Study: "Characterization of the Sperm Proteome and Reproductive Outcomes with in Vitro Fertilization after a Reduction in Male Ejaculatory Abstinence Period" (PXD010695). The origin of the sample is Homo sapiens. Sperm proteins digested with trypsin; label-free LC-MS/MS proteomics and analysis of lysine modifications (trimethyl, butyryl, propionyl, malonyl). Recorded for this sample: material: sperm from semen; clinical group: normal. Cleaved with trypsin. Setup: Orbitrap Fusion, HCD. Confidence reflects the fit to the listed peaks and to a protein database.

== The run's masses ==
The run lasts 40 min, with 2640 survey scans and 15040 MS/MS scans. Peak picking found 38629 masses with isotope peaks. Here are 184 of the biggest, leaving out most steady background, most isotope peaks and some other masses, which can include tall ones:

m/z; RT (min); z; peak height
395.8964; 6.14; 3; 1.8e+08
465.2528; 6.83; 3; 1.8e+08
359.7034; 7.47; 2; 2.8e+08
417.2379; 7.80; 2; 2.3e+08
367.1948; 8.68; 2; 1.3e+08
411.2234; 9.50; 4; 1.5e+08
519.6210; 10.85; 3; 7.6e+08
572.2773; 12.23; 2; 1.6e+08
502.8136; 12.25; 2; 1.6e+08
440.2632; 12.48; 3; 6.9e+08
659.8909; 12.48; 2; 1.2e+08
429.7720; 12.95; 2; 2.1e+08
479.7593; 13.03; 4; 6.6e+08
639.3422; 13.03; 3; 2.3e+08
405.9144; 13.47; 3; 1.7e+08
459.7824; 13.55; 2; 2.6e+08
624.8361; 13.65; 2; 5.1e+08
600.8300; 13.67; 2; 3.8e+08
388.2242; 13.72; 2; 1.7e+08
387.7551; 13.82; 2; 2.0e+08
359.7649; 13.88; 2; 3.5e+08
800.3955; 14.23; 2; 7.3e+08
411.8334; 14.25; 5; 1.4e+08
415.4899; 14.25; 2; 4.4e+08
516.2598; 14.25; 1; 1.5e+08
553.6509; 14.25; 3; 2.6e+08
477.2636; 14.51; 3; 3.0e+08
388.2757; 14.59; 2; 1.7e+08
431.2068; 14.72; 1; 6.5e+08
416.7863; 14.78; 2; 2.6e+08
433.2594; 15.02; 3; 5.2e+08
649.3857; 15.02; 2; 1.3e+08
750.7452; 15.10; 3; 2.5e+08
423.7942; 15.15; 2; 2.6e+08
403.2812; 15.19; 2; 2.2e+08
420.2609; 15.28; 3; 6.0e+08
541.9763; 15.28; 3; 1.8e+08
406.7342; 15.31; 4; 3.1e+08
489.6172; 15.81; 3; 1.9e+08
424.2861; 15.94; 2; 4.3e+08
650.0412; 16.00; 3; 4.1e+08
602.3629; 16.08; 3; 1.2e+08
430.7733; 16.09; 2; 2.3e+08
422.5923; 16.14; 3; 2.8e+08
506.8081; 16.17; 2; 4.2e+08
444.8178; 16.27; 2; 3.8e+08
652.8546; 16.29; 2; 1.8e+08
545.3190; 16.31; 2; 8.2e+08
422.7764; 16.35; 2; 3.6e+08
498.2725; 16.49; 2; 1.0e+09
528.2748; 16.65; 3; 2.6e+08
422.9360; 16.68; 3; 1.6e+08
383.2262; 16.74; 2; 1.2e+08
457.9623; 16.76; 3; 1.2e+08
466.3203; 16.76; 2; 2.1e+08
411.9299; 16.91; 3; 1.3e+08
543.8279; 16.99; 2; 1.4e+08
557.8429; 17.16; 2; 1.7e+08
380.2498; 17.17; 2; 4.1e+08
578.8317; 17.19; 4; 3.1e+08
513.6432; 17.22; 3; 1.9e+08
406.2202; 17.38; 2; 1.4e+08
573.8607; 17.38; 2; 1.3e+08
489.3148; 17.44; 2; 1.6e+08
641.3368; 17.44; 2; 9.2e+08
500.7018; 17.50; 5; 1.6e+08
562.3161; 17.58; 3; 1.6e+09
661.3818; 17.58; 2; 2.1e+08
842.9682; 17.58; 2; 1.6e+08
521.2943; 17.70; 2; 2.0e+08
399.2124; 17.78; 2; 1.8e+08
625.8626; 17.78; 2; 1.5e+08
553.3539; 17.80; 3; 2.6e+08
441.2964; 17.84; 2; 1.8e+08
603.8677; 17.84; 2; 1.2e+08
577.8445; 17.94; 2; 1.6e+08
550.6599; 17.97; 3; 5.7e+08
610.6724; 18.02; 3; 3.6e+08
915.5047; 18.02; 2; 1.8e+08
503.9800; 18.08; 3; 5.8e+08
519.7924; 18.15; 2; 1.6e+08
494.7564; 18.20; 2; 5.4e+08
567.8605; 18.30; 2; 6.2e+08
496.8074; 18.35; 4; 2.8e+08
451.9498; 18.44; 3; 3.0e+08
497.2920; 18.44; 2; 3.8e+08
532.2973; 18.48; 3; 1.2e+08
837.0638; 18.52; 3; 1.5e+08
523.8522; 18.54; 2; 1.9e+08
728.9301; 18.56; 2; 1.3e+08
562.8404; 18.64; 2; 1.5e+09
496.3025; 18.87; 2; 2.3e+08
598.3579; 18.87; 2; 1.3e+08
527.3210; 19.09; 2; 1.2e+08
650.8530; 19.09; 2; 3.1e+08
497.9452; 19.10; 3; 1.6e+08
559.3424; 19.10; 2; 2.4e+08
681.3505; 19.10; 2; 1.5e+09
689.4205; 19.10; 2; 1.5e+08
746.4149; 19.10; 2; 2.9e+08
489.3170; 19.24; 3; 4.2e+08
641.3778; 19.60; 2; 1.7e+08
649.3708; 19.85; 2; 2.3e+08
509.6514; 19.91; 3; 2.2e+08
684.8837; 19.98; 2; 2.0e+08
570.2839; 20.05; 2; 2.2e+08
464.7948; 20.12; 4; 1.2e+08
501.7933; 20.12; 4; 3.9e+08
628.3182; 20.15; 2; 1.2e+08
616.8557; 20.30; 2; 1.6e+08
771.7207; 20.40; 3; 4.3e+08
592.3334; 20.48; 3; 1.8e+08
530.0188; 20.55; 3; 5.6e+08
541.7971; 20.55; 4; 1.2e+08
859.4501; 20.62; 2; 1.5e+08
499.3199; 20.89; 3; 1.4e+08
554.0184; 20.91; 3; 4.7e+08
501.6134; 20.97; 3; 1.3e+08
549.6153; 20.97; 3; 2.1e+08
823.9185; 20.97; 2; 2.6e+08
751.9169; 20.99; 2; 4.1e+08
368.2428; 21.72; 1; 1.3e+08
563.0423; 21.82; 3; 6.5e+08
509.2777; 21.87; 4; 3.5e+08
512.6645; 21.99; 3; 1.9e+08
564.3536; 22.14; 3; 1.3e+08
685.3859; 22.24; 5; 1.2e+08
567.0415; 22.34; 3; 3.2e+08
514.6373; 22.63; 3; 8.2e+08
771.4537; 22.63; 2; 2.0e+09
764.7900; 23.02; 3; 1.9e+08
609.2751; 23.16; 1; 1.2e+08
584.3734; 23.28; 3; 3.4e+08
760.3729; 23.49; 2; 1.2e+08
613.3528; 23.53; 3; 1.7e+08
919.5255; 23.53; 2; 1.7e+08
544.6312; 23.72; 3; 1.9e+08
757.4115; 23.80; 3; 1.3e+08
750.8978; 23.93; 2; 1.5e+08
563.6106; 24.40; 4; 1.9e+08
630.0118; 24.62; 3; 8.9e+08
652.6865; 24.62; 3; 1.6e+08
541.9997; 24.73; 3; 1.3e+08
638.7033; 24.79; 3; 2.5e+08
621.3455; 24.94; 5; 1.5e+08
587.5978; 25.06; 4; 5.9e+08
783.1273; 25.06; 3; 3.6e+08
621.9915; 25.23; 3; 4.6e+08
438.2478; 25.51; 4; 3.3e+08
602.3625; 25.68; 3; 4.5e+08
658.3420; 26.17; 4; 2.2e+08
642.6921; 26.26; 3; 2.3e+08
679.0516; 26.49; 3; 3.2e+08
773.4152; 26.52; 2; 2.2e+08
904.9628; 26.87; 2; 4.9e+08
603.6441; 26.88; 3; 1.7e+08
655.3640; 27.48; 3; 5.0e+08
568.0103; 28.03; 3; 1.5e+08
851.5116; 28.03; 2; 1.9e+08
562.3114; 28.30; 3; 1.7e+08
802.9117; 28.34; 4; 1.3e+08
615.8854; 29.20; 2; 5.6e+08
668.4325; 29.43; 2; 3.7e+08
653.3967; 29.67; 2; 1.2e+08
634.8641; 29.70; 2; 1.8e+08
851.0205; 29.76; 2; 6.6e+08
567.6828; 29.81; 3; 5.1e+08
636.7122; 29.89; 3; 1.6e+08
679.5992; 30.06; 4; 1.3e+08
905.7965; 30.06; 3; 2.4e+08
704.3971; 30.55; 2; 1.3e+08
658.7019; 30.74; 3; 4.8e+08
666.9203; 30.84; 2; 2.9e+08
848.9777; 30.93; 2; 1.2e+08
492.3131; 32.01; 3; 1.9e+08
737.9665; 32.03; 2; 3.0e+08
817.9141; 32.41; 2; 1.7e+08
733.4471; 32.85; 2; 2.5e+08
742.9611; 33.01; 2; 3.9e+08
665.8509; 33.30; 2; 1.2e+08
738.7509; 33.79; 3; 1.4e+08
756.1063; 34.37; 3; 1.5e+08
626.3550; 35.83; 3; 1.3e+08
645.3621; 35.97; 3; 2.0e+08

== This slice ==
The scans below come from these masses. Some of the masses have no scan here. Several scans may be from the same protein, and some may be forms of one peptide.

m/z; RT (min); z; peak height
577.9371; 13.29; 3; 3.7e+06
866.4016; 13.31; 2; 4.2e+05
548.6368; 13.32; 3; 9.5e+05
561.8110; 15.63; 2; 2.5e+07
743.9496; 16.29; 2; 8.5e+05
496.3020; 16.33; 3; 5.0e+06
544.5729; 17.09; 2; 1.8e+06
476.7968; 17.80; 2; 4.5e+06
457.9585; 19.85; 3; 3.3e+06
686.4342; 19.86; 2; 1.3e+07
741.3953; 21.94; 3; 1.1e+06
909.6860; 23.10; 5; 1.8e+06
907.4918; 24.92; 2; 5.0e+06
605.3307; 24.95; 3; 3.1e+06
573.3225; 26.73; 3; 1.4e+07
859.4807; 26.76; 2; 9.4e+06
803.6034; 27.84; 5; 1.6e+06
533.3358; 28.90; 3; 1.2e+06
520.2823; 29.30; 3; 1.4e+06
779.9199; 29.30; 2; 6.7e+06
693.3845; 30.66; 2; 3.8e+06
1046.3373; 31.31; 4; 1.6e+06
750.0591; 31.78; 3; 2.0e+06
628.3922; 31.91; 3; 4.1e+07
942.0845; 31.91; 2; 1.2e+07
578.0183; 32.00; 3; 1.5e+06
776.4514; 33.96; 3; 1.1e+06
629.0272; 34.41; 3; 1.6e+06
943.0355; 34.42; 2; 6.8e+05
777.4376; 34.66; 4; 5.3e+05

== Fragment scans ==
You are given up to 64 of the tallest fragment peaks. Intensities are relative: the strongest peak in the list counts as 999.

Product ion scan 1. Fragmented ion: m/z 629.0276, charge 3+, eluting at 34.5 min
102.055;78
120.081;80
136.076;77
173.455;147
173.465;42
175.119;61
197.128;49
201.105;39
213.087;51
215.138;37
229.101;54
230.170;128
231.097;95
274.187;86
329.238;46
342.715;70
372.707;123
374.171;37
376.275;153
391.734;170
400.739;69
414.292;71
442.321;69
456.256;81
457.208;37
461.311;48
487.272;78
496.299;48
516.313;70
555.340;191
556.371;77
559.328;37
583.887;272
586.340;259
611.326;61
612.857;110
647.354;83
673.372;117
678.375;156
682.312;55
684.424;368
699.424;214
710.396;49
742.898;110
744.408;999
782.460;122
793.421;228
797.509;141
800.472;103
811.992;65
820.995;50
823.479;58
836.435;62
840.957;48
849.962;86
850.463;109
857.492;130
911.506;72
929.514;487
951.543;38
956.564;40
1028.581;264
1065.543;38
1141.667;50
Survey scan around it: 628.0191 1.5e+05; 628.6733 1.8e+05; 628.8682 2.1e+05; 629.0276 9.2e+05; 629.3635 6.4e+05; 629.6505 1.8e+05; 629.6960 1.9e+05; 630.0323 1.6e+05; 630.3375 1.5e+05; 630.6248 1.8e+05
What it could be:
1. [+229.1629]-QEVITEVIPMLEVR: almost certain
Annotation:
102.055  Imm-E
175.119  y1
197.128  internal-IT-H2O
201.105  internal-PM-CO
213.087  internal-TE-H2O
215.138  internal-IT
229.101  internal-PM
230.170  whole tag
231.097  internal-TE
274.187  y2
372.707  y6++
487.272  b2
516.313  y4
586.340  b3
647.354  y5
699.424  b4
744.408  y6
782.460  b5-H2O
800.472  b5
857.492  y7
911.506  b6-H2O
929.514  b6
956.564  y8
1028.581  b7
1141.667  b8

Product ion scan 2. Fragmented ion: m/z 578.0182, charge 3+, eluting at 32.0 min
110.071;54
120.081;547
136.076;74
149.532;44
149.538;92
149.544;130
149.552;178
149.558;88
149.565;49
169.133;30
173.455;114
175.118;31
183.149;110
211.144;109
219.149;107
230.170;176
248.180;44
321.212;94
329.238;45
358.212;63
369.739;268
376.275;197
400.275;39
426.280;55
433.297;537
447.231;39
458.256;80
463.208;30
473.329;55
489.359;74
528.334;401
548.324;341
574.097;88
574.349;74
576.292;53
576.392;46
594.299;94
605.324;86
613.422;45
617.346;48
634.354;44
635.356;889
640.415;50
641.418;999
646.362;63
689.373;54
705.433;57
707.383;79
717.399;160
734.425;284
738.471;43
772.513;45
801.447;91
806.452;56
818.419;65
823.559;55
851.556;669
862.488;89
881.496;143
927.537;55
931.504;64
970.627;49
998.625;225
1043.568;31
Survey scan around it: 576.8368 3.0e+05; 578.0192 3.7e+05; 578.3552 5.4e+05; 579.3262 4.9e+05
What it could be:
1. [+229.1629]-VAQLPLFVSDGK[+229.1629]: almost certain
Annotation:
120.081  Imm-F
183.149  internal-LP-CO
211.144  internal-LP
230.170  whole tag
329.238  b1
358.212  internal-PLF
376.275  y1
400.275  b2
433.297  y2
528.334  b3
548.324  y3
613.422  a4
617.346  y4-H2O
635.356  y4
641.418  b4
717.399  y5-NH3
734.425  y5
738.471  b5
823.559  a6
851.556  b6
881.496  y6
970.627  a7
998.625  b7

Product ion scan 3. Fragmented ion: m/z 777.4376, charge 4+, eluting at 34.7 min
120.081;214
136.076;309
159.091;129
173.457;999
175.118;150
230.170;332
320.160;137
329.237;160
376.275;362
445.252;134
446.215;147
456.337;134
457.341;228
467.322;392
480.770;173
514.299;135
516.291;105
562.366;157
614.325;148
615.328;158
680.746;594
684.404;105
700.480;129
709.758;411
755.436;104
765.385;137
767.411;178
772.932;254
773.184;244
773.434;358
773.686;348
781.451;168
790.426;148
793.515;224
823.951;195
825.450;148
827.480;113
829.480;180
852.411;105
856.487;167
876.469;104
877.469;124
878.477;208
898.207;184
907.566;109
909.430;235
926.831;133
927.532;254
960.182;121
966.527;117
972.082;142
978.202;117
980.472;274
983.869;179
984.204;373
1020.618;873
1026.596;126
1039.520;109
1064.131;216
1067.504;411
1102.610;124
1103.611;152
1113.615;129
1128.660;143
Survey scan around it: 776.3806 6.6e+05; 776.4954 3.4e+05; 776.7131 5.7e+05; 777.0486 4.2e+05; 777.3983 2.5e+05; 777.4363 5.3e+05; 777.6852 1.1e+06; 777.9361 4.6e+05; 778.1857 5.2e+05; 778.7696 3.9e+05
What it could be:
1. [+229.1629]-VFC[+57.0215]ESGASPEEVADK[+229.1629]VLNAIK[+229.1629]R: almost certain
Annotation:
120.081  Imm-F
175.118  y1
230.170  whole tag
329.237  b1
467.322  y8+++
562.366  y11+++
680.746  y14+++
700.480  y8++
709.758  y15+++
765.385  b4
772.932  precursor-H2O++++
773.184  precursor-NH3++++
773.434  precursor-NH3++++ isotope
773.686  precursor-NH3++++ 2nd isotope
781.451  y18+++
793.515  y10++
852.411  b5
907.566  y12++
909.430  b6
926.831  y21+++
972.082  y13++
978.202  b21+++
980.472  b7
1020.618  y14++
1064.131  y15++
1067.504  b8

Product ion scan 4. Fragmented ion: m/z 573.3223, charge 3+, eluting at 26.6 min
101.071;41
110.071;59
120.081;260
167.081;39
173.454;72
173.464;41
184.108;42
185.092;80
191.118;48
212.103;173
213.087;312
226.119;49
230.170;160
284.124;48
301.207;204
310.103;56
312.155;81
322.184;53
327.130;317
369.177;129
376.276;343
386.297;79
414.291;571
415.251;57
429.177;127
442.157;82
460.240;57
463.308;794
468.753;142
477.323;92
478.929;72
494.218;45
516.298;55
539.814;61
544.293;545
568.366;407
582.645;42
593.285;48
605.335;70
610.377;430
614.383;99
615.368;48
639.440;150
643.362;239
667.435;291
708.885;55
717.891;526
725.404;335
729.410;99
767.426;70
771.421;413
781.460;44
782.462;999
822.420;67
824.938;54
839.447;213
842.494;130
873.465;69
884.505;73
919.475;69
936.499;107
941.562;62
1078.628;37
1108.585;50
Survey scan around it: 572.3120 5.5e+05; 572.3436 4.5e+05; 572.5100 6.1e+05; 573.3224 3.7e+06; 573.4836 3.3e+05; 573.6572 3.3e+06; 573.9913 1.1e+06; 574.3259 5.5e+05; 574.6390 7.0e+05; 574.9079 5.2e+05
What it could be:
1. [+229.1629]-ALPGVDPNDFSK[+229.1629]: almost certain
Annotation:
120.081  Imm-F
184.108  internal-PN-CO
185.092  internal-DP-CO
212.103  internal-PN
213.087  internal-DP
230.170  whole tag
301.207  b1
312.155  internal-VDP
327.130  internal-DPN
369.177  internal-PGVD
376.276  y1
386.297  a2
414.291  b2
442.157  internal-DPND
460.240  y6-NH3++
463.308  y2
468.753  y6++
568.366  b4
610.377  y3
639.440  a5
667.435  b5
725.404  y4
782.462  b6
822.420  y5-NH3
839.447  y5
919.475  y6-NH3
936.499  y6
1108.585  b9

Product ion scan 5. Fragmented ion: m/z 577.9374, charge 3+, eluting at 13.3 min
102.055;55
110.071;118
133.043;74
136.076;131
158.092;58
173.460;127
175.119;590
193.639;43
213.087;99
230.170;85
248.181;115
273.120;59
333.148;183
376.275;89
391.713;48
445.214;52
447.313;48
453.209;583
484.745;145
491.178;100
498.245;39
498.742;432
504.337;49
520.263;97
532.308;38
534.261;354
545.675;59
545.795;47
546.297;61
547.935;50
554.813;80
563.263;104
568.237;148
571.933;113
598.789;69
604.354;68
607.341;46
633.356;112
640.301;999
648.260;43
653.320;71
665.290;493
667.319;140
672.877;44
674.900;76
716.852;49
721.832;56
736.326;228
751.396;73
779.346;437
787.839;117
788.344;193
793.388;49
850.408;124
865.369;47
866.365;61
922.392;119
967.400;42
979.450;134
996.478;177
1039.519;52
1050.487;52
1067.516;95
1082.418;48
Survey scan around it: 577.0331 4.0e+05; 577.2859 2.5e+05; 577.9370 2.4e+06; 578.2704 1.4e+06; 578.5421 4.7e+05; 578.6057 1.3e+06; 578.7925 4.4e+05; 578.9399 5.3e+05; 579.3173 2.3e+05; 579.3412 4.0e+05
What it could be:
1. [+229.1629]-RYTC[+57.0215]GEAPDYDR: almost certain
Annotation:
102.055  Imm-E
133.043  Imm-C(cam)
136.076  Imm-Y
158.092  y1-NH3
175.119  y1
193.639  b1++
213.087  internal-PD
230.170  whole tag
273.120  y2-NH3
333.148  y5++
453.209  y3
491.178  internal-PDYD
498.742  b6++
532.308  b2-NH3
534.261  b7++
568.237  y4
571.933  precursor-H2O+++
633.356  b3-NH3
640.301  b9++
648.260  y5-NH3
665.290  y5
721.832  b10++
736.326  y6
779.346  b11++
793.388  b4-NH3
850.408  b5-NH3
865.369  y7
922.392  y8
979.450  b6-NH3
996.478  b6
1039.519  a7
1050.487  b7-NH3
1067.516  b7
1082.418  y9

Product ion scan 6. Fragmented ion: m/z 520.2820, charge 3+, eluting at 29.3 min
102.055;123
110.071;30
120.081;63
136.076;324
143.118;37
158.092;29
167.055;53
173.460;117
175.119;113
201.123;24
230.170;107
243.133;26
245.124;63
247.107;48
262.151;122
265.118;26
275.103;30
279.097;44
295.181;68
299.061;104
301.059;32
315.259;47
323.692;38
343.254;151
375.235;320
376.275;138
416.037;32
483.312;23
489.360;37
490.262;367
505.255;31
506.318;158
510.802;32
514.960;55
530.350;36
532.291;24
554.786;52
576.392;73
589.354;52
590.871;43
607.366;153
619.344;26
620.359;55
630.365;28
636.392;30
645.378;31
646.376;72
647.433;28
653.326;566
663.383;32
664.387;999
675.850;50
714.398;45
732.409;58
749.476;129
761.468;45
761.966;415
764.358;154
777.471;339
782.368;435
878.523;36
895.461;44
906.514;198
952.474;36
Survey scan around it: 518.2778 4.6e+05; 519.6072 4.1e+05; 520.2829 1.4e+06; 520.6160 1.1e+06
What it could be:
1. [+229.1629]-LYTGLEYDLSR: almost certain
Annotation:
102.055  Imm-E
136.076  Imm-Y
158.092  y1-NH3
175.119  y1
201.123  internal-LS
230.170  whole tag
243.133  internal-LE
245.124  y2-NH3
247.107  internal-YT-H2O
262.151  y2
265.118  internal-YT
279.097  internal-YD
315.259  a1
343.254  b1
375.235  y3
490.262  y4
506.318  b2
589.354  b3-H2O
607.366  b3
636.392  a4
646.376  b4-H2O
653.326  y5
664.387  b4
749.476  a5
764.358  y6-H2O
777.471  b5
782.368  y6
878.523  a6
906.514  b6
952.474  y8

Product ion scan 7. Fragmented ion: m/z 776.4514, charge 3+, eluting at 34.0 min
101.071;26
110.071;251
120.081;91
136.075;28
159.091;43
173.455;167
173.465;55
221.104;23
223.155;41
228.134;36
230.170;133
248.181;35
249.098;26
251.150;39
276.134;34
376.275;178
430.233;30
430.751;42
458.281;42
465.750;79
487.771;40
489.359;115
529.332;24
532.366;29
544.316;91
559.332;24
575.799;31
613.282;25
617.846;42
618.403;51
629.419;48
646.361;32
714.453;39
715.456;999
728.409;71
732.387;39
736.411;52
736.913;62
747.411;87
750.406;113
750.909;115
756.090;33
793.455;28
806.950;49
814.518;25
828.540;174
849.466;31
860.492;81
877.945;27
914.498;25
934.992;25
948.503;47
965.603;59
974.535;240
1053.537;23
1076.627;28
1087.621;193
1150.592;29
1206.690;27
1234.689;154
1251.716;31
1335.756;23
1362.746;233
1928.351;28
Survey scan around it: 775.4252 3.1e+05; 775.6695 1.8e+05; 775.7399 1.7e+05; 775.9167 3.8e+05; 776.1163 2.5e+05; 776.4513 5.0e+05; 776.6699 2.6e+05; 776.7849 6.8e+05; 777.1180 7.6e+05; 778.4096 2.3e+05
What it could be:
1. [+229.1629]-IDTSTLNLFQHLPELK[+229.1629]: almost certain
Annotation:
101.071  Imm-Q
110.071  Imm-H
120.081  Imm-F
223.155  internal-HL-CO
228.134  internal-LN
230.170  whole tag
251.150  internal-HL
276.134  internal-FQ
376.275  y1
458.281  b2
489.359  y2
559.332  b3
618.403  y3
646.361  b4
715.456  y4
747.411  b5
750.406  b11++
750.909  b11++ isotope
806.950  b12++
828.540  y5
860.492  b6
965.603  y6
974.535  b7
1076.627  y7-NH3
1087.621  b8
1206.690  a9
1234.689  b9
1362.746  b10

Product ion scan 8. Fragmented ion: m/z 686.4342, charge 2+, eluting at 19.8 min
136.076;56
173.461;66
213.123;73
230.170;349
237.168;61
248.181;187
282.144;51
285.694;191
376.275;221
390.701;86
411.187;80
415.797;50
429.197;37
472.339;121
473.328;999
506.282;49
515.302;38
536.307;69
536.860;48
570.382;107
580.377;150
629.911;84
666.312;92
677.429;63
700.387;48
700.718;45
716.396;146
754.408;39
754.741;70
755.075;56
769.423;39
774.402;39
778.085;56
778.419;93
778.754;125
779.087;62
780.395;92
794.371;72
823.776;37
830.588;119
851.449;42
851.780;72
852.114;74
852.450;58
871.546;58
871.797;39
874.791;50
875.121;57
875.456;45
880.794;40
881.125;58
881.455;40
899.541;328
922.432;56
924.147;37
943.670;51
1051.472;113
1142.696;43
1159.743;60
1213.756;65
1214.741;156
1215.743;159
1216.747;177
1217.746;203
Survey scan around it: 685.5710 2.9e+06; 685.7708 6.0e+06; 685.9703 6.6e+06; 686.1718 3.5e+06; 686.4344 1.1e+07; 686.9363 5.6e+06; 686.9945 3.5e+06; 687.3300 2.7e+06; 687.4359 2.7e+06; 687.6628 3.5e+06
What it could be:
1. [+42.0106]-AVSEIK[+229.1629]PK[+229.1629]: almost certain
Annotation:
213.123  b2
230.170  whole tag
282.144  b3-H2O
376.275  y1
411.187  b4-H2O
429.197  b4
472.339  y4++
473.328  y2
536.860  y5++
580.377  y6++
629.911  y7++
677.429  precursor-H2O++
830.588  y3
871.546  a6
899.541  b6
943.670  y4
1159.743  y6
Probable co-eluting peptide: [+229.1629]-EFC[+57.0215]QQEVEPM[+15.9949]C[+57.0215]K[+229.1629] (3+), giving b2 506.282, y2 536.307, b3 666.312, y4 780.395, b4 794.371, b5 922.432, b6 1051.472

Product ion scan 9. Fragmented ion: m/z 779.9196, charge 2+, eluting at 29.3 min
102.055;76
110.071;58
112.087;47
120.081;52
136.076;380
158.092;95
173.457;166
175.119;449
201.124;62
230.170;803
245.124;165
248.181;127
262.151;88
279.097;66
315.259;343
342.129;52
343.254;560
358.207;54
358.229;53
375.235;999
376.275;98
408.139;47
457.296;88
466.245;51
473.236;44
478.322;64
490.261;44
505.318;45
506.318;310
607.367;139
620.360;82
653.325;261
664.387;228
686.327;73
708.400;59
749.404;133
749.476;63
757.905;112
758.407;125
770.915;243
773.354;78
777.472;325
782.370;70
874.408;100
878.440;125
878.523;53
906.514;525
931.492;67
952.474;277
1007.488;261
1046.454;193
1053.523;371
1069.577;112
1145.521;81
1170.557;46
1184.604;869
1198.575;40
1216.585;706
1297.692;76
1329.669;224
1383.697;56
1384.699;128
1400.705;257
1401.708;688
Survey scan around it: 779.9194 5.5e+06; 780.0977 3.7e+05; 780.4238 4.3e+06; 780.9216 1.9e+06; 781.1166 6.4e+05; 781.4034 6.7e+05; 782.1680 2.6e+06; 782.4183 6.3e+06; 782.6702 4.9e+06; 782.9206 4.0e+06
Same neutral mass as scan 6, at another charge and at about the same time. Shared peaks include that scan's b6, y1, y2, y3, y4, y5, y6 and y8.
What it could be:
1. [+229.1629]-LYTGLEYDLSR: almost certain
Annotation:
102.055  Imm-E
112.087  Imm-R-NH3
136.076  Imm-Y
158.092  y1-NH3
175.119  y1
201.124  internal-LS
230.170  whole tag
245.124  y2-NH3
262.151  y2
279.097  internal-YD
315.259  a1
343.254  b1
358.207  y3-NH3
375.235  y3
408.139  internal-EYD
473.236  y4-NH3
478.322  a2
490.261  y4
506.318  b2
607.367  b3
653.325  y5
664.387  b4
749.476  a5
770.915  precursor-H2O++
777.472  b5
782.370  y6
878.523  a6
906.514  b6
952.474  y8
1053.523  y9
1069.577  b7
1184.604  b8
1198.575  y10-H2O
1216.585  y10
1297.692  b9

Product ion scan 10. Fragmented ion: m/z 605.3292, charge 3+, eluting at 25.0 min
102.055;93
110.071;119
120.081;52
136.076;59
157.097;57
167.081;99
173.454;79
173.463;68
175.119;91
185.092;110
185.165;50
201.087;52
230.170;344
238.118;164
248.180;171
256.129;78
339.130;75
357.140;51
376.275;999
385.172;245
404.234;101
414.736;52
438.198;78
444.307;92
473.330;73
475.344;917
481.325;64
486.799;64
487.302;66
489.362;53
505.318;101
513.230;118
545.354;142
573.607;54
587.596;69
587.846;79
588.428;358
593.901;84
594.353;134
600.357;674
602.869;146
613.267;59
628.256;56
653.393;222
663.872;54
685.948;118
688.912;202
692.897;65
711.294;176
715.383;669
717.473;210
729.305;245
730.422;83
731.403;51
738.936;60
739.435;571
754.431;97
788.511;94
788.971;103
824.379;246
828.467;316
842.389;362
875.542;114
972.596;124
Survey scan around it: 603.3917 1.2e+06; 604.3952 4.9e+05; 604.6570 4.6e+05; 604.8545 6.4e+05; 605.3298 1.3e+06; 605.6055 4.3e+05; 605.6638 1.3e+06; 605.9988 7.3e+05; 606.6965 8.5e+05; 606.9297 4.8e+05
What it could be:
1. DPGSVGDTIPSAELVK[+229.1629]: almost certain
Annotation:
102.055  Imm-E
157.097  internal-VG
185.092  a2
201.087  internal-AE
230.170  whole tag
238.118  internal-PSA-H2O
256.129  internal-PSA
339.130  b4-H2O
357.140  b4
376.275  y1
385.172  internal-PSAE
438.198  b5-H2O
475.344  y2
486.799  y7++
487.302  y7++ isotope
513.230  b6
588.428  y3
628.256  b7
711.294  b8-H2O
717.473  y4
729.305  b8
788.511  y5
824.379  b9-H2O
842.389  b9
875.542  y6
972.596  y7

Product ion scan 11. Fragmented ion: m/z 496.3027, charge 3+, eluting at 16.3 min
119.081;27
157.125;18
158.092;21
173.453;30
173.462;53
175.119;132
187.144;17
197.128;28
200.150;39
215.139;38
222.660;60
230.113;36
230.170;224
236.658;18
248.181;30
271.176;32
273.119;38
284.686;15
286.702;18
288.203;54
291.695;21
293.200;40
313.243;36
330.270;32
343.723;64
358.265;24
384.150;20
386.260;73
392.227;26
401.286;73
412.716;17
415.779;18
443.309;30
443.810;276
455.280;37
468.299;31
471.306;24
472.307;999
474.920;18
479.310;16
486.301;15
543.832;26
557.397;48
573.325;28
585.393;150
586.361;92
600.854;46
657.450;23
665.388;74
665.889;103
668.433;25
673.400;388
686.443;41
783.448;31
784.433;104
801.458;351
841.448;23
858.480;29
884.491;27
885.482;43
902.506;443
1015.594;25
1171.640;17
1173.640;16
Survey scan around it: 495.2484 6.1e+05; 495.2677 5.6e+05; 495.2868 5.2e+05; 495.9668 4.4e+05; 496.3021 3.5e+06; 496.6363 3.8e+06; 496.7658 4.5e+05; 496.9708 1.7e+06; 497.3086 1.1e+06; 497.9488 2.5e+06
What it could be:
1. NK[+229.1629]ITQSNAILR: almost certain
Annotation:
158.092  y1-NH3
175.119  y1
187.144  internal-IT-CO
197.128  internal-IT-H2O
215.139  internal-IT
230.113  internal-TQ
230.170  whole tag
236.658  b2++
271.176  y2-NH3
273.119  internal-SNA
284.686  b3-NH3++
288.203  y2
293.200  b3++
343.723  b4++
392.227  y7-H2O++
401.286  y3
455.280  b2-NH3
472.307  b2
557.397  a3
585.393  b3
586.361  y5
668.433  b4-H2O
673.400  y6
686.443  b4
783.448  y7-H2O
784.433  y7-NH3
801.458  y7
885.482  y8-NH3
902.506  y8
1015.594  y9

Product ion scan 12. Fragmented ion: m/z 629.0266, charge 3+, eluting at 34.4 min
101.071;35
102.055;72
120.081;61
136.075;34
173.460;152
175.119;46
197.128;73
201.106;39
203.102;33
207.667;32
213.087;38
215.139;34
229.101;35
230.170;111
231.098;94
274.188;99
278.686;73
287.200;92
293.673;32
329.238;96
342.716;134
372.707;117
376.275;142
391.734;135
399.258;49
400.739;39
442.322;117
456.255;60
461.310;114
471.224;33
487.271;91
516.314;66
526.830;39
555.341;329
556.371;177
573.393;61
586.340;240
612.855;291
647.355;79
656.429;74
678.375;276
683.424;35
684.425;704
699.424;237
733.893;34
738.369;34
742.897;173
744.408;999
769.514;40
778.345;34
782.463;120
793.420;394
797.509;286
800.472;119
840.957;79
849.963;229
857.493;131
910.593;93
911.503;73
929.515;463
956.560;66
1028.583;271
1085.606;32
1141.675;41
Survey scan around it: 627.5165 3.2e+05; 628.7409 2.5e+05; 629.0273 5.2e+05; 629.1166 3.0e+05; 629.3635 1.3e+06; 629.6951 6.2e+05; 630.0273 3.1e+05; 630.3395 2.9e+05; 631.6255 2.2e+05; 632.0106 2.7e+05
The same precursor as scan 1 and at about the same time. Shared peaks include scan 1's y1, y2, y4, y5, y6, y6++, y7 and y8.
What it could be:
1. [+229.1629]-QEVITEVIPMLEVR: almost certain
Annotation:
101.071  Imm-Q
102.055  Imm-E
175.119  y1
230.170  whole tag
274.188  y2
372.707  y6++
471.224  internal-PMLE
487.271  b2
516.314  y4
586.340  b3
647.355  y5
699.424  b4
744.408  y6
782.463  b5-H2O
800.472  b5
857.493  y7
911.503  b6-H2O
929.515  b6
956.560  y8
1028.583  b7
1085.606  y9
1141.675  b8

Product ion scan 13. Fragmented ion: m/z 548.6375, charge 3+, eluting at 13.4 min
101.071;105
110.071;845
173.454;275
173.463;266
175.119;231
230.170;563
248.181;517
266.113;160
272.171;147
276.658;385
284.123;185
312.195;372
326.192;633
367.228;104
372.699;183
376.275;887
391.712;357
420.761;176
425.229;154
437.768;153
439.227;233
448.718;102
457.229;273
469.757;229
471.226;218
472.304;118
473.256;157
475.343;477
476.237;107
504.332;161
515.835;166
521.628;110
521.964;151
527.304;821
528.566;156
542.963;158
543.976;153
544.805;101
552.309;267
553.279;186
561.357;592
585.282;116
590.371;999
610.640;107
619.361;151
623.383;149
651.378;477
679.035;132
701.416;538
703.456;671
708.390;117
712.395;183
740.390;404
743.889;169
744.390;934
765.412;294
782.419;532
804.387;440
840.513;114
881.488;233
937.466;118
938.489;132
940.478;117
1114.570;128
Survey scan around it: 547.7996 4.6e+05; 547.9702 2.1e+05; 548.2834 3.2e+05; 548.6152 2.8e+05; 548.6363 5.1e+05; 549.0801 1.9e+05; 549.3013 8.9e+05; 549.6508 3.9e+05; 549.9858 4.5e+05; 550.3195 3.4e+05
What it could be:
1. [+229.1629]-QNM[+15.9949]GQHLDVK[+229.1629]: almost certain
Annotation:
101.071  Imm-Q
110.071  Imm-H
230.170  whole tag
376.275  y1
420.761  y5++
471.226  b6++
475.343  y2
527.304  precursor-CH4SO+++
542.963  precursor-NH3+++
585.282  b8++
590.371  y3
703.456  y4
740.390  b5-CH4SO
804.387  b5
840.513  y5

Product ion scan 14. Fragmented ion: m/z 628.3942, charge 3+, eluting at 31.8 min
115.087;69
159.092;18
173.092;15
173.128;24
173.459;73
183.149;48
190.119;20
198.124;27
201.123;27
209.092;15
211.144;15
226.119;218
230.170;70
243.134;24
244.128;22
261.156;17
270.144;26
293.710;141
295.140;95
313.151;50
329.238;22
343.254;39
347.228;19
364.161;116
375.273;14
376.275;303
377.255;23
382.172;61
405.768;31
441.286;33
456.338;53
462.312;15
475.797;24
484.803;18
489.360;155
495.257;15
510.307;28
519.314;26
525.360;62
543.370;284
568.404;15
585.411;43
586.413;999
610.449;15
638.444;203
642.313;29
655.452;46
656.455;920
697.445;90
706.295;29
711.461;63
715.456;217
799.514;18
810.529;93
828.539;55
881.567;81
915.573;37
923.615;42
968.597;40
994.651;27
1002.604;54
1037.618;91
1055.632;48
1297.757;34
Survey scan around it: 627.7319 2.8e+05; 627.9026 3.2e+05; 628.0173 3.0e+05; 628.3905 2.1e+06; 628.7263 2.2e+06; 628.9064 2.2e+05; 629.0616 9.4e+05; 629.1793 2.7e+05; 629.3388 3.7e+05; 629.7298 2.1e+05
What it could be:
1. [+229.1629]-ILSIPQSSLEPLK[+229.1629]: almost certain
Annotation:
173.128  internal-LS-CO
183.149  internal-IP-CO
198.124  internal-PQ-CO
201.123  internal-LS
211.144  internal-IP
226.119  internal-PQ
230.170  whole tag
243.134  internal-LE
293.710  y3++
295.140  internal-PQS-H2O
313.151  internal-PQS
343.254  b1
376.275  y1
405.768  y5-H2O++
456.338  b2
489.360  y2
525.360  b3-H2O
543.370  b3
568.404  y3-H2O
586.413  y3
638.444  b4-H2O
642.313  internal-PQSSLE
656.455  b4
697.445  y4-H2O
715.456  y4
810.529  y5-H2O
828.539  y5
881.567  b6
915.573  y6
968.597  b7
1002.604  y7
1037.618  b8-H2O
1055.632  b8
1297.757  b10

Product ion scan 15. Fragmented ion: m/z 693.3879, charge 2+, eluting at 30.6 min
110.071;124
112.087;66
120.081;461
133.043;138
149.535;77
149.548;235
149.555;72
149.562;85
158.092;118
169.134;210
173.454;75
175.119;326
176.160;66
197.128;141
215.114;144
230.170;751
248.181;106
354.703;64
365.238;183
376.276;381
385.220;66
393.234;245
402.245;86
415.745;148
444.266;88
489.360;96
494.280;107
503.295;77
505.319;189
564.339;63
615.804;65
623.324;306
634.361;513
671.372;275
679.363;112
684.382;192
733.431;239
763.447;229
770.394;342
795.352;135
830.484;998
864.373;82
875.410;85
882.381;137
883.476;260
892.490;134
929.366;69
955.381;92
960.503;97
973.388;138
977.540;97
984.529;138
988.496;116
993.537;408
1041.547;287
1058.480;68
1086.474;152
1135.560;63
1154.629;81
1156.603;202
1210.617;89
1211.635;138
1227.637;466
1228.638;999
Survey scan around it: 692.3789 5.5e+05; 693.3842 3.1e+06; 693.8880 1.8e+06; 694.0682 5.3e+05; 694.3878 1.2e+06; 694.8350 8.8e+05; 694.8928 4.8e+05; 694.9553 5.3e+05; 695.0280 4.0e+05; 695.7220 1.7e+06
What it could be:
1. [+229.1629]-YTEFLTGLGR: almost certain
Annotation:
112.087  Imm-R-NH3
120.081  Imm-F
158.092  y1-NH3
175.119  y1
215.114  y2-NH3
230.170  whole tag
365.238  a1
385.220  y4-NH3
393.234  b1
402.245  y4
494.280  b2
503.295  y5
623.324  b3
684.382  precursor-H2O++
763.447  y7
770.394  b4
883.476  b5
892.490  y8
984.529  b6
993.537  y9
1041.547  b7
1154.629  b8

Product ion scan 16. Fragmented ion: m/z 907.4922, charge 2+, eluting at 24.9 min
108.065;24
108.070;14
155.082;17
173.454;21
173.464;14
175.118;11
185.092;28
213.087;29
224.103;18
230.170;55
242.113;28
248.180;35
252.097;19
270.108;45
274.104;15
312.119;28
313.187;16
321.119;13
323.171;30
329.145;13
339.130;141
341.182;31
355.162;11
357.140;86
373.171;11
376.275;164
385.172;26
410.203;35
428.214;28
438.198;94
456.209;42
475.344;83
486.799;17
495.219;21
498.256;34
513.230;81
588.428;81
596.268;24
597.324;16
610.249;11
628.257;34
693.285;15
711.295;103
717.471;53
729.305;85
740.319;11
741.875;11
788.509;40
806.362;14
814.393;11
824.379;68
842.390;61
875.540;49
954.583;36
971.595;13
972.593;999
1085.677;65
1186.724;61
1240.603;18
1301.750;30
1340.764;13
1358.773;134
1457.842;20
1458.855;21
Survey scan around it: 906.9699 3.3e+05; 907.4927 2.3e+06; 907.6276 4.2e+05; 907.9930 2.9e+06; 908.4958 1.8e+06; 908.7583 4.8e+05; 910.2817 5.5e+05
The same neutral mass as scan 10, in a different charge state and at about the same time. Recurring here: scan 10's b9, y1, y2, y3, y4, y5, y6 and y7.
What it could be:
1. DPGSVGDTIPSAELVK[+229.1629]: almost certain
Annotation:
155.082  internal-PG
185.092  a2
213.087  b2
230.170  whole tag
242.113  a3
252.097  b3-H2O
270.108  b3
274.104  internal-GDT
329.145  a4
339.130  b4-H2O
341.182  internal-PGSV
357.140  b4
373.171  internal-VGDT
376.275  y1
385.172  internal-PSAE
428.214  a5
438.198  b5-H2O
456.209  b5
475.344  y2
495.219  b6-H2O
498.256  internal-PSAEL
513.230  b6
588.428  y3
597.324  internal-PSAELV
610.249  b7-H2O
628.257  b7
711.295  b8-H2O
717.471  y4
729.305  b8
788.509  y5
814.393  a9
824.379  b9-H2O
842.390  b9
875.540  y6
954.583  y7-H2O
972.593  y7
1085.677  y8
1186.724  y9
1301.750  y10
1340.764  y11-H2O
1358.773  y11
1457.842  y12
1458.855  y12 isotope

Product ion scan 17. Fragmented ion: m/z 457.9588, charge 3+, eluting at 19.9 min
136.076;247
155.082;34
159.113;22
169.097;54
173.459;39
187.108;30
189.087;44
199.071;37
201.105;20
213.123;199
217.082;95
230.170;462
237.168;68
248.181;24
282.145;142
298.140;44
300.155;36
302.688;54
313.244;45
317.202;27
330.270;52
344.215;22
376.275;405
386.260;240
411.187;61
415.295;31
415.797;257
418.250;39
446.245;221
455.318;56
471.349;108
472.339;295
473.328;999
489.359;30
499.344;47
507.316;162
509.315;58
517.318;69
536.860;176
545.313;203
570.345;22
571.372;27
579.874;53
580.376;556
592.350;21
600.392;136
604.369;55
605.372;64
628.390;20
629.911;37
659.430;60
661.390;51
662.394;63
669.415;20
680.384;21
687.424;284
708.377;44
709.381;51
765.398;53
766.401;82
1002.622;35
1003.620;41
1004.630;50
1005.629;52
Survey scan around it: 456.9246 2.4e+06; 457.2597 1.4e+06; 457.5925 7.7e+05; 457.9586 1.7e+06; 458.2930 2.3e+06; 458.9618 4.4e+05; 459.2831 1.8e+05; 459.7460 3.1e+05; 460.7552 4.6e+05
The same neutral mass as scan 8, at another charge and at about the same time. Shared peaks include that scan's b2, y1, y2, y4++, y5++, y6++ and y7++.
What it could be:
1. [+42.0106]-AVSEIK[+229.1629]PK[+229.1629]: almost certain
Annotation:
159.113  internal-VS-CO
169.097  internal-VS-H2O
187.108  internal-VS
189.087  internal-SE-CO
199.071  internal-SE-H2O
213.123  b2
217.082  internal-SE
230.170  whole tag
237.168  y2++
282.145  b3-H2O
300.155  b3
376.275  y1
411.187  b4-H2O
415.797  y3++
455.318  y2-H2O
471.349  internal-IK[+229.1629]
472.339  y4++
473.328  y2
536.860  y5++
571.372  y6-H2O++
580.376  y6++
600.392  internal-EIK[+229.1629]
629.911  y7++
687.424  internal-SEIK[+229.1629]
Probable co-eluting peptide: [+229.1629]-SEVYGPMK[+229.1629] (3+), giving b2 446.245, y2 507.316, b3 545.313, y3 604.369, y4 661.390, b4 708.377, b5 765.398

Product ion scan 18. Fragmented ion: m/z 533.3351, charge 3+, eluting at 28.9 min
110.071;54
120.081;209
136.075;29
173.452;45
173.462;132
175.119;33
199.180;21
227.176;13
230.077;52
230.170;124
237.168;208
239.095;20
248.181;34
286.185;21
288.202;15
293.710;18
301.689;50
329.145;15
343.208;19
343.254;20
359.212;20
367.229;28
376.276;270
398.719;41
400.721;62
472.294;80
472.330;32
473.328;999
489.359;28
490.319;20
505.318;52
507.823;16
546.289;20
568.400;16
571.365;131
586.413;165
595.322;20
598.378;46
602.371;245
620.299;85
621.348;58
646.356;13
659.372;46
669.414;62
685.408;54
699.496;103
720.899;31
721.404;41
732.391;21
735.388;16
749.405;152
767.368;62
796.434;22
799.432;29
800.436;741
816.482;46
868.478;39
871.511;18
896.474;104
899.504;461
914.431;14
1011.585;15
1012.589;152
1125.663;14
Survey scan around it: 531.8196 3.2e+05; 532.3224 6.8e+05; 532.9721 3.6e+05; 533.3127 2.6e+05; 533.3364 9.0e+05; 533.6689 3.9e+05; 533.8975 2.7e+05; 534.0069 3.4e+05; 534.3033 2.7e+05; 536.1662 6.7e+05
What it could be:
1. [+229.1629]-ELVNDVILPK[+229.1629]: almost certain
Annotation:
199.180  internal-IL-CO
227.176  internal-IL
230.077  internal-ND
230.170  whole tag
237.168  y2++
293.710  y3++
329.145  internal-VND
359.212  b1
376.276  y1
472.294  b2
473.328  y2
505.318  y7-H2O++
568.400  y3-H2O
571.365  b3
586.413  y3
685.408  b4
699.496  y4
800.436  b5
871.511  a6
899.504  b6
1012.589  b7
1125.663  b8

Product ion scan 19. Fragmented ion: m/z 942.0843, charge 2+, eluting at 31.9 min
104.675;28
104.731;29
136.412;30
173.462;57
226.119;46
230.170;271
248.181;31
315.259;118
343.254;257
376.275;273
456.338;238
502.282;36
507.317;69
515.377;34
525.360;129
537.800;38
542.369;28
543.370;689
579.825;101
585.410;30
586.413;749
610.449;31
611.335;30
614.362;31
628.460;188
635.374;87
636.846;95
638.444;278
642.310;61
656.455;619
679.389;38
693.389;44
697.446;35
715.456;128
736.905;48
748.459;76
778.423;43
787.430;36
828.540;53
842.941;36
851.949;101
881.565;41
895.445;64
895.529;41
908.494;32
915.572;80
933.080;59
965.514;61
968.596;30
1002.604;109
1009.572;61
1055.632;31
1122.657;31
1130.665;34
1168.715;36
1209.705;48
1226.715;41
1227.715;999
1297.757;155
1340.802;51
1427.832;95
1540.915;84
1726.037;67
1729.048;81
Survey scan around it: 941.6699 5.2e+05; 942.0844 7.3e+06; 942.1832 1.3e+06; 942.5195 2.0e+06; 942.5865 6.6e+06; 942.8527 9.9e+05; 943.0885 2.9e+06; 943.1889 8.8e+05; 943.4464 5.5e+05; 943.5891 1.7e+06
The same neutral mass as scan 14, in a different charge state and at about the same time. The peaks in common include scan 14's b8, b10, y1, y3, y4, y5, y6 and y7.
What it could be:
1. [+229.1629]-ILSIPQSSLEPLK[+229.1629]: almost certain
Annotation:
226.119  internal-PQ
230.170  whole tag
315.259  a1
343.254  b1
376.275  y1
456.338  b2
515.377  a3
525.360  b3-H2O
543.370  b3
586.413  y3
614.362  y9++
628.460  a4
638.444  b4-H2O
642.310  internal-PQSSLE
656.455  b4
697.446  y4-H2O
715.456  y4
828.540  y5
881.565  b6
915.572  y6
933.080  precursor-H2O++
968.596  b7
1002.604  y7
1055.632  b8
1130.665  y8
1168.715  b9
1209.705  y9-H2O
1227.715  y9
1297.757  b10
1340.802  y10
1427.832  y11
1540.915  y12

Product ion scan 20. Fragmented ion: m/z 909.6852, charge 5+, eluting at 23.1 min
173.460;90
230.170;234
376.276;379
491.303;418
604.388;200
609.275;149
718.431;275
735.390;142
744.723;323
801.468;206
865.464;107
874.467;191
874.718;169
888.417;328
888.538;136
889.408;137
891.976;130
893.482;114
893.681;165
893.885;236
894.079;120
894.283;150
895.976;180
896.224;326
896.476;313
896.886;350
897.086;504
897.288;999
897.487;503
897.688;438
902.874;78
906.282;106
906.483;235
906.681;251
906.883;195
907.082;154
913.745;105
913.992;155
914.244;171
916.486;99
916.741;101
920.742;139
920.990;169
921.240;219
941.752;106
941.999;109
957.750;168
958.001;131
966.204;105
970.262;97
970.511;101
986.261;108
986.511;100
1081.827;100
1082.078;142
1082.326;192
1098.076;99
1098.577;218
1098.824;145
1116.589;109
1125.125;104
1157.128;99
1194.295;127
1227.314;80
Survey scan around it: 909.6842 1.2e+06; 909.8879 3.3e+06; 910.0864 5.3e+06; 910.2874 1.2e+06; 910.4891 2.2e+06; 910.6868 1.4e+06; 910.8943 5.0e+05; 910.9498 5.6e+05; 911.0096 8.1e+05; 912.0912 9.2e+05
What it could be:
1. [+229.1629]-AC[+57.0215]ALSIEESC[+57.0215]RPGDK[+229.1629]VPPIK[+229.1629]PNAGEESVM[+15.9949]NLDK[+229.1629]: highly likely
Annotation:
230.170  whole tag
376.276  y1
491.303  y2
604.388  y3
718.431  y4
744.723  b16+++
801.468  y5-CH4SO
865.464  y5
888.417  b14++
896.886  precursor-CH4SO^5
897.086  precursor-CH4SO^5 isotope
897.288  precursor-CH4SO^5 2nd isotope
897.487  precursor-CH4SO^5 3rd isotope
906.282  precursor-NH3^5
906.483  precursor-NH3^5 isotope
906.681  precursor-NH3^5 2nd isotope
906.883  precursor-NH3^5 3rd isotope
966.204  b20+++
1116.589  b16++
1125.125  y17-CH4SO++
1157.128  y17++
1194.295  b27+++
1227.314  b28+++

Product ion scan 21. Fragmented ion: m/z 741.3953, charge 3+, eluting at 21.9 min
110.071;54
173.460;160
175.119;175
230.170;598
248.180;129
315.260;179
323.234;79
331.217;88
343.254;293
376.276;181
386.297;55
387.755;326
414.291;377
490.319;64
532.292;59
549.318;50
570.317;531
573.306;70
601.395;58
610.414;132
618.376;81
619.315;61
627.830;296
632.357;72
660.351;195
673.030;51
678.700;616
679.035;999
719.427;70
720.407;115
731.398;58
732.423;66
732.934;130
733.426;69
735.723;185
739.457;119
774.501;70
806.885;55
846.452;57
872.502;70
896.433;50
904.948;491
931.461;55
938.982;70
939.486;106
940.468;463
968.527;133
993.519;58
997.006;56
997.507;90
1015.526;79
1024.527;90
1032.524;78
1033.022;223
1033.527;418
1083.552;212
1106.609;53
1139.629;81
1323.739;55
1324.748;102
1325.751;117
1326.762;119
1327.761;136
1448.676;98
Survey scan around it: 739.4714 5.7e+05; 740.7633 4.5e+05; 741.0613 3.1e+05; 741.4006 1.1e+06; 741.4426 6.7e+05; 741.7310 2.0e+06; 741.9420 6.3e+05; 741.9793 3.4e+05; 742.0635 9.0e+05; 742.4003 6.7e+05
What it could be:
1. [+229.1629]-IAPVENDN[+0.9840]SYDELK[+229.1629]R: almost certain
Annotation:
175.119  y1
230.170  whole tag
315.260  a1
323.234  y3++
343.254  b1
386.297  a2
387.755  y4++
414.291  b2
570.317  y7++
610.414  b4
619.315  y8-NH3++
627.830  y8++
735.723  precursor-NH3+++
739.457  b5
774.501  y4
806.885  y11++
872.502  y5-NH3
896.433  y13-NH3++
904.948  y13++
931.461  y14-H2O++
940.468  y14++
968.527  b7
1015.526  b14-H2O++
1024.527  b14++
1083.552  b8
1139.629  y7
1448.676  b11

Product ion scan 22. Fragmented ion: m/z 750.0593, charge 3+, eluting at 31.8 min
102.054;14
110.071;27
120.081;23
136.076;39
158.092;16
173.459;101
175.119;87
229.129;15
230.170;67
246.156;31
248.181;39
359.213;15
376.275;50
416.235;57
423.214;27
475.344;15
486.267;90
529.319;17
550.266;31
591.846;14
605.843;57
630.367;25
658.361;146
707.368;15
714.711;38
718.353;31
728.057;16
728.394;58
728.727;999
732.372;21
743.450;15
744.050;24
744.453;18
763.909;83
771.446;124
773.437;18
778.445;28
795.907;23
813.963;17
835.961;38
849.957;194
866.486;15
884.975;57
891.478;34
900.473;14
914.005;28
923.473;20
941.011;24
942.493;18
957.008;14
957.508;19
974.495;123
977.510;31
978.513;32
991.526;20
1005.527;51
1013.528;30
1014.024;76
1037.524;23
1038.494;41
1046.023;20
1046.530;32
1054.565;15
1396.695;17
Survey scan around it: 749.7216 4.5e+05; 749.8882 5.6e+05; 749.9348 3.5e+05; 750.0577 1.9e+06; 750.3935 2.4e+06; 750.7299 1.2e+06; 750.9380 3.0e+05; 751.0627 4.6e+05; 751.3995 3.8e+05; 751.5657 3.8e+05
What it could be:
1. [+229.1629]-ADLELPWRPLYDM[+15.9949]VER: almost certain
Annotation:
102.054  Imm-E
136.076  Imm-Y
158.092  y1-NH3
175.119  y1
230.170  whole tag
416.235  b2
486.267  y4-CH4SO
529.319  b3
550.266  y4
605.843  b8++
630.367  a4
658.361  b4
728.727  precursor-CH4SO+++
743.450  a5
744.050  precursor-H2O+++
763.909  y12-CH4SO++
771.446  b5
795.907  y12++
849.957  b12++
923.473  b13++
942.493  y15-CH4SO++
974.495  y15++
1037.524  b15++
1038.494  y8

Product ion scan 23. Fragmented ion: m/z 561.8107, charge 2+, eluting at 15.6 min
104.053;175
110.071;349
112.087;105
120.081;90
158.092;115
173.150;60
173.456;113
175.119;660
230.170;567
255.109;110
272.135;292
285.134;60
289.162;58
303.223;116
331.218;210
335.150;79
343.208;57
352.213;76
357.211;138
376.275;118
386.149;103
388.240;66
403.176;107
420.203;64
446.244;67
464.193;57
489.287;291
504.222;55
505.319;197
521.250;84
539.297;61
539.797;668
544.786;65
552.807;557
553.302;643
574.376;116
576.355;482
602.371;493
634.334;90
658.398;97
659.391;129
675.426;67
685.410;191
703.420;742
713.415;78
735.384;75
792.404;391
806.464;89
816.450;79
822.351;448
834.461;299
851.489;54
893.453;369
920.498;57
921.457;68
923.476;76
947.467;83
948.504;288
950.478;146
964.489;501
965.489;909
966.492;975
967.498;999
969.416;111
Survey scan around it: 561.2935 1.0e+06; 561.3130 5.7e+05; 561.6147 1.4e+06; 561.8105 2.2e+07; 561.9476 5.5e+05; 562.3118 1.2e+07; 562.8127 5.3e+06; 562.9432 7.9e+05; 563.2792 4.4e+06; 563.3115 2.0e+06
What it could be:
1. [+229.1629]-TGTLTMNR: almost certain
Annotation:
104.053  Imm-M
112.087  Imm-R-NH3
158.092  y1-NH3
175.119  y1
230.170  whole tag
272.135  y2-NH3
289.162  y2
303.223  a1
331.218  b1
388.240  b2
403.176  y3-NH3
420.203  y3
489.287  b3
504.222  y4-NH3
521.250  y4
552.807  precursor-H2O++
553.302  precursor-NH3++
574.376  a4
602.371  b4
634.334  y5
675.426  a5
685.410  b5-H2O
703.420  b5
735.384  y6
792.404  y7
806.464  a6
816.450  b6-H2O
834.461  b6
948.504  b7

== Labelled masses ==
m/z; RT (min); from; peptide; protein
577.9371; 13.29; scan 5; [+229.1629]-RYTC[+57.0215]GEAPDYDR; GSTM3
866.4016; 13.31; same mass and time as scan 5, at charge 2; [+229.1629]-RYTC[+57.0215]GEAPDYDR; GSTM3
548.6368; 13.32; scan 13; [+229.1629]-QNM[+15.9949]GQHLDVK[+229.1629]; ATP2B4
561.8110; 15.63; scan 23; [+229.1629]-TGTLTMNR; ATP2B4 (or a close relative)
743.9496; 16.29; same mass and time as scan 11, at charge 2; NK[+229.1629]ITQSNAILR; GSTM3
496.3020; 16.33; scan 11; NK[+229.1629]ITQSNAILR; GSTM3
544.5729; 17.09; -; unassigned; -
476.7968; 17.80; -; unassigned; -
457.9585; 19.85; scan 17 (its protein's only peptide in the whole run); [+42.0106]-AVSEIK[+229.1629]PK[+229.1629]; EFCAB3 (rests on one peptide)
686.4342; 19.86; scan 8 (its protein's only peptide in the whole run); [+42.0106]-AVSEIK[+229.1629]PK[+229.1629]; EFCAB3 (rests on one peptide)
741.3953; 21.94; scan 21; [+229.1629]-IAPVENDN[+0.9840]SYDELK[+229.1629]R; PSME4
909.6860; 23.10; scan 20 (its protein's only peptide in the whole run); [+229.1629]-AC[+57.0215]ALSIEESC[+57.0215]RPGDK[+229.1629]VPPIK[+229.1629]PNAGEESVM[+15.9949]NLDK[+229.1629]; SDHA (rests on one peptide)
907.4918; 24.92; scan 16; DPGSVGDTIPSAELVK[+229.1629]; PSME4
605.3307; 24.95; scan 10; DPGSVGDTIPSAELVK[+229.1629]; PSME4
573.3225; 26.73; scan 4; [+229.1629]-ALPGVDPNDFSK[+229.1629]; PSME4
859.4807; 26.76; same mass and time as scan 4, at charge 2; [+229.1629]-ALPGVDPNDFSK[+229.1629]; PSME4
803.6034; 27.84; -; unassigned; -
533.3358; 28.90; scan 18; [+229.1629]-ELVNDVILPK[+229.1629]; NBEAL1
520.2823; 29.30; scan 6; [+229.1629]-LYTGLEYDLSR; PSME4
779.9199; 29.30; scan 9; [+229.1629]-LYTGLEYDLSR; PSME4
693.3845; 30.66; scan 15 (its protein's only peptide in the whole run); [+229.1629]-YTEFLTGLGR; TSC2 (rests on one peptide)
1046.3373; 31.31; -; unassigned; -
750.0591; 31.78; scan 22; [+229.1629]-ADLELPWRPLYDM[+15.9949]VER; PSME4
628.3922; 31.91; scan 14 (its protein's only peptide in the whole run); [+229.1629]-ILSIPQSSLEPLK[+229.1629]; ACSBG2 (rests on one peptide)
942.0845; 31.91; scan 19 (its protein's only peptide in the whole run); [+229.1629]-ILSIPQSSLEPLK[+229.1629]; ACSBG2 (rests on one peptide)
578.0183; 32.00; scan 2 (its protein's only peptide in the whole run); [+229.1629]-VAQLPLFVSDGK[+229.1629]; NPTX2 (rests on one peptide)
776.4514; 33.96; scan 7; [+229.1629]-IDTSTLNLFQHLPELK[+229.1629]; NBEAL1
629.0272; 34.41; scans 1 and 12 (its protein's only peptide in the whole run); [+229.1629]-QEVITEVIPMLEVR; STXBP5 (rests on one peptide)
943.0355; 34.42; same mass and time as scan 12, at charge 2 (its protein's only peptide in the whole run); [+229.1629]-QEVITEVIPMLEVR; STXBP5 (rests on one peptide)
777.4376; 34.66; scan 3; [+229.1629]-VFC[+57.0215]ESGASPEEVADK[+229.1629]VLNAIK[+229.1629]R; THNSL1

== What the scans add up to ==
- Scans 4, 6, 9, 10, 16, 21 and 22: 5 peptides of Proteasome activator complex subunit 4 (PSME4, Q14997). These scans cover residues 136-151, 488-499, 851-861, 1606-1620 and 1743-1758 of its 1843 residues.
- Scans 5 and 11: 2 peptides of Glutathione S-transferase Mu 3 (GSTM3, P21266). These scans cover residues 36-47 and 72-82 of its 225 residues.
- Scans 7 and 18: 2 peptides of Neurobeachin-like protein 1 (NBEAL1, Q6ZS30). These scans cover residues 2181-2190 and 2297-2312 of its 2694 residues.
- Scans 13 and 23: 2 peptides of Plasma membrane calcium-transporting ATPase 4 (ATP2B4, P23634). These scans cover residues 467-474 and 1123-1132 of its 1241 residues. 1 of the peptides could also come from a close relative.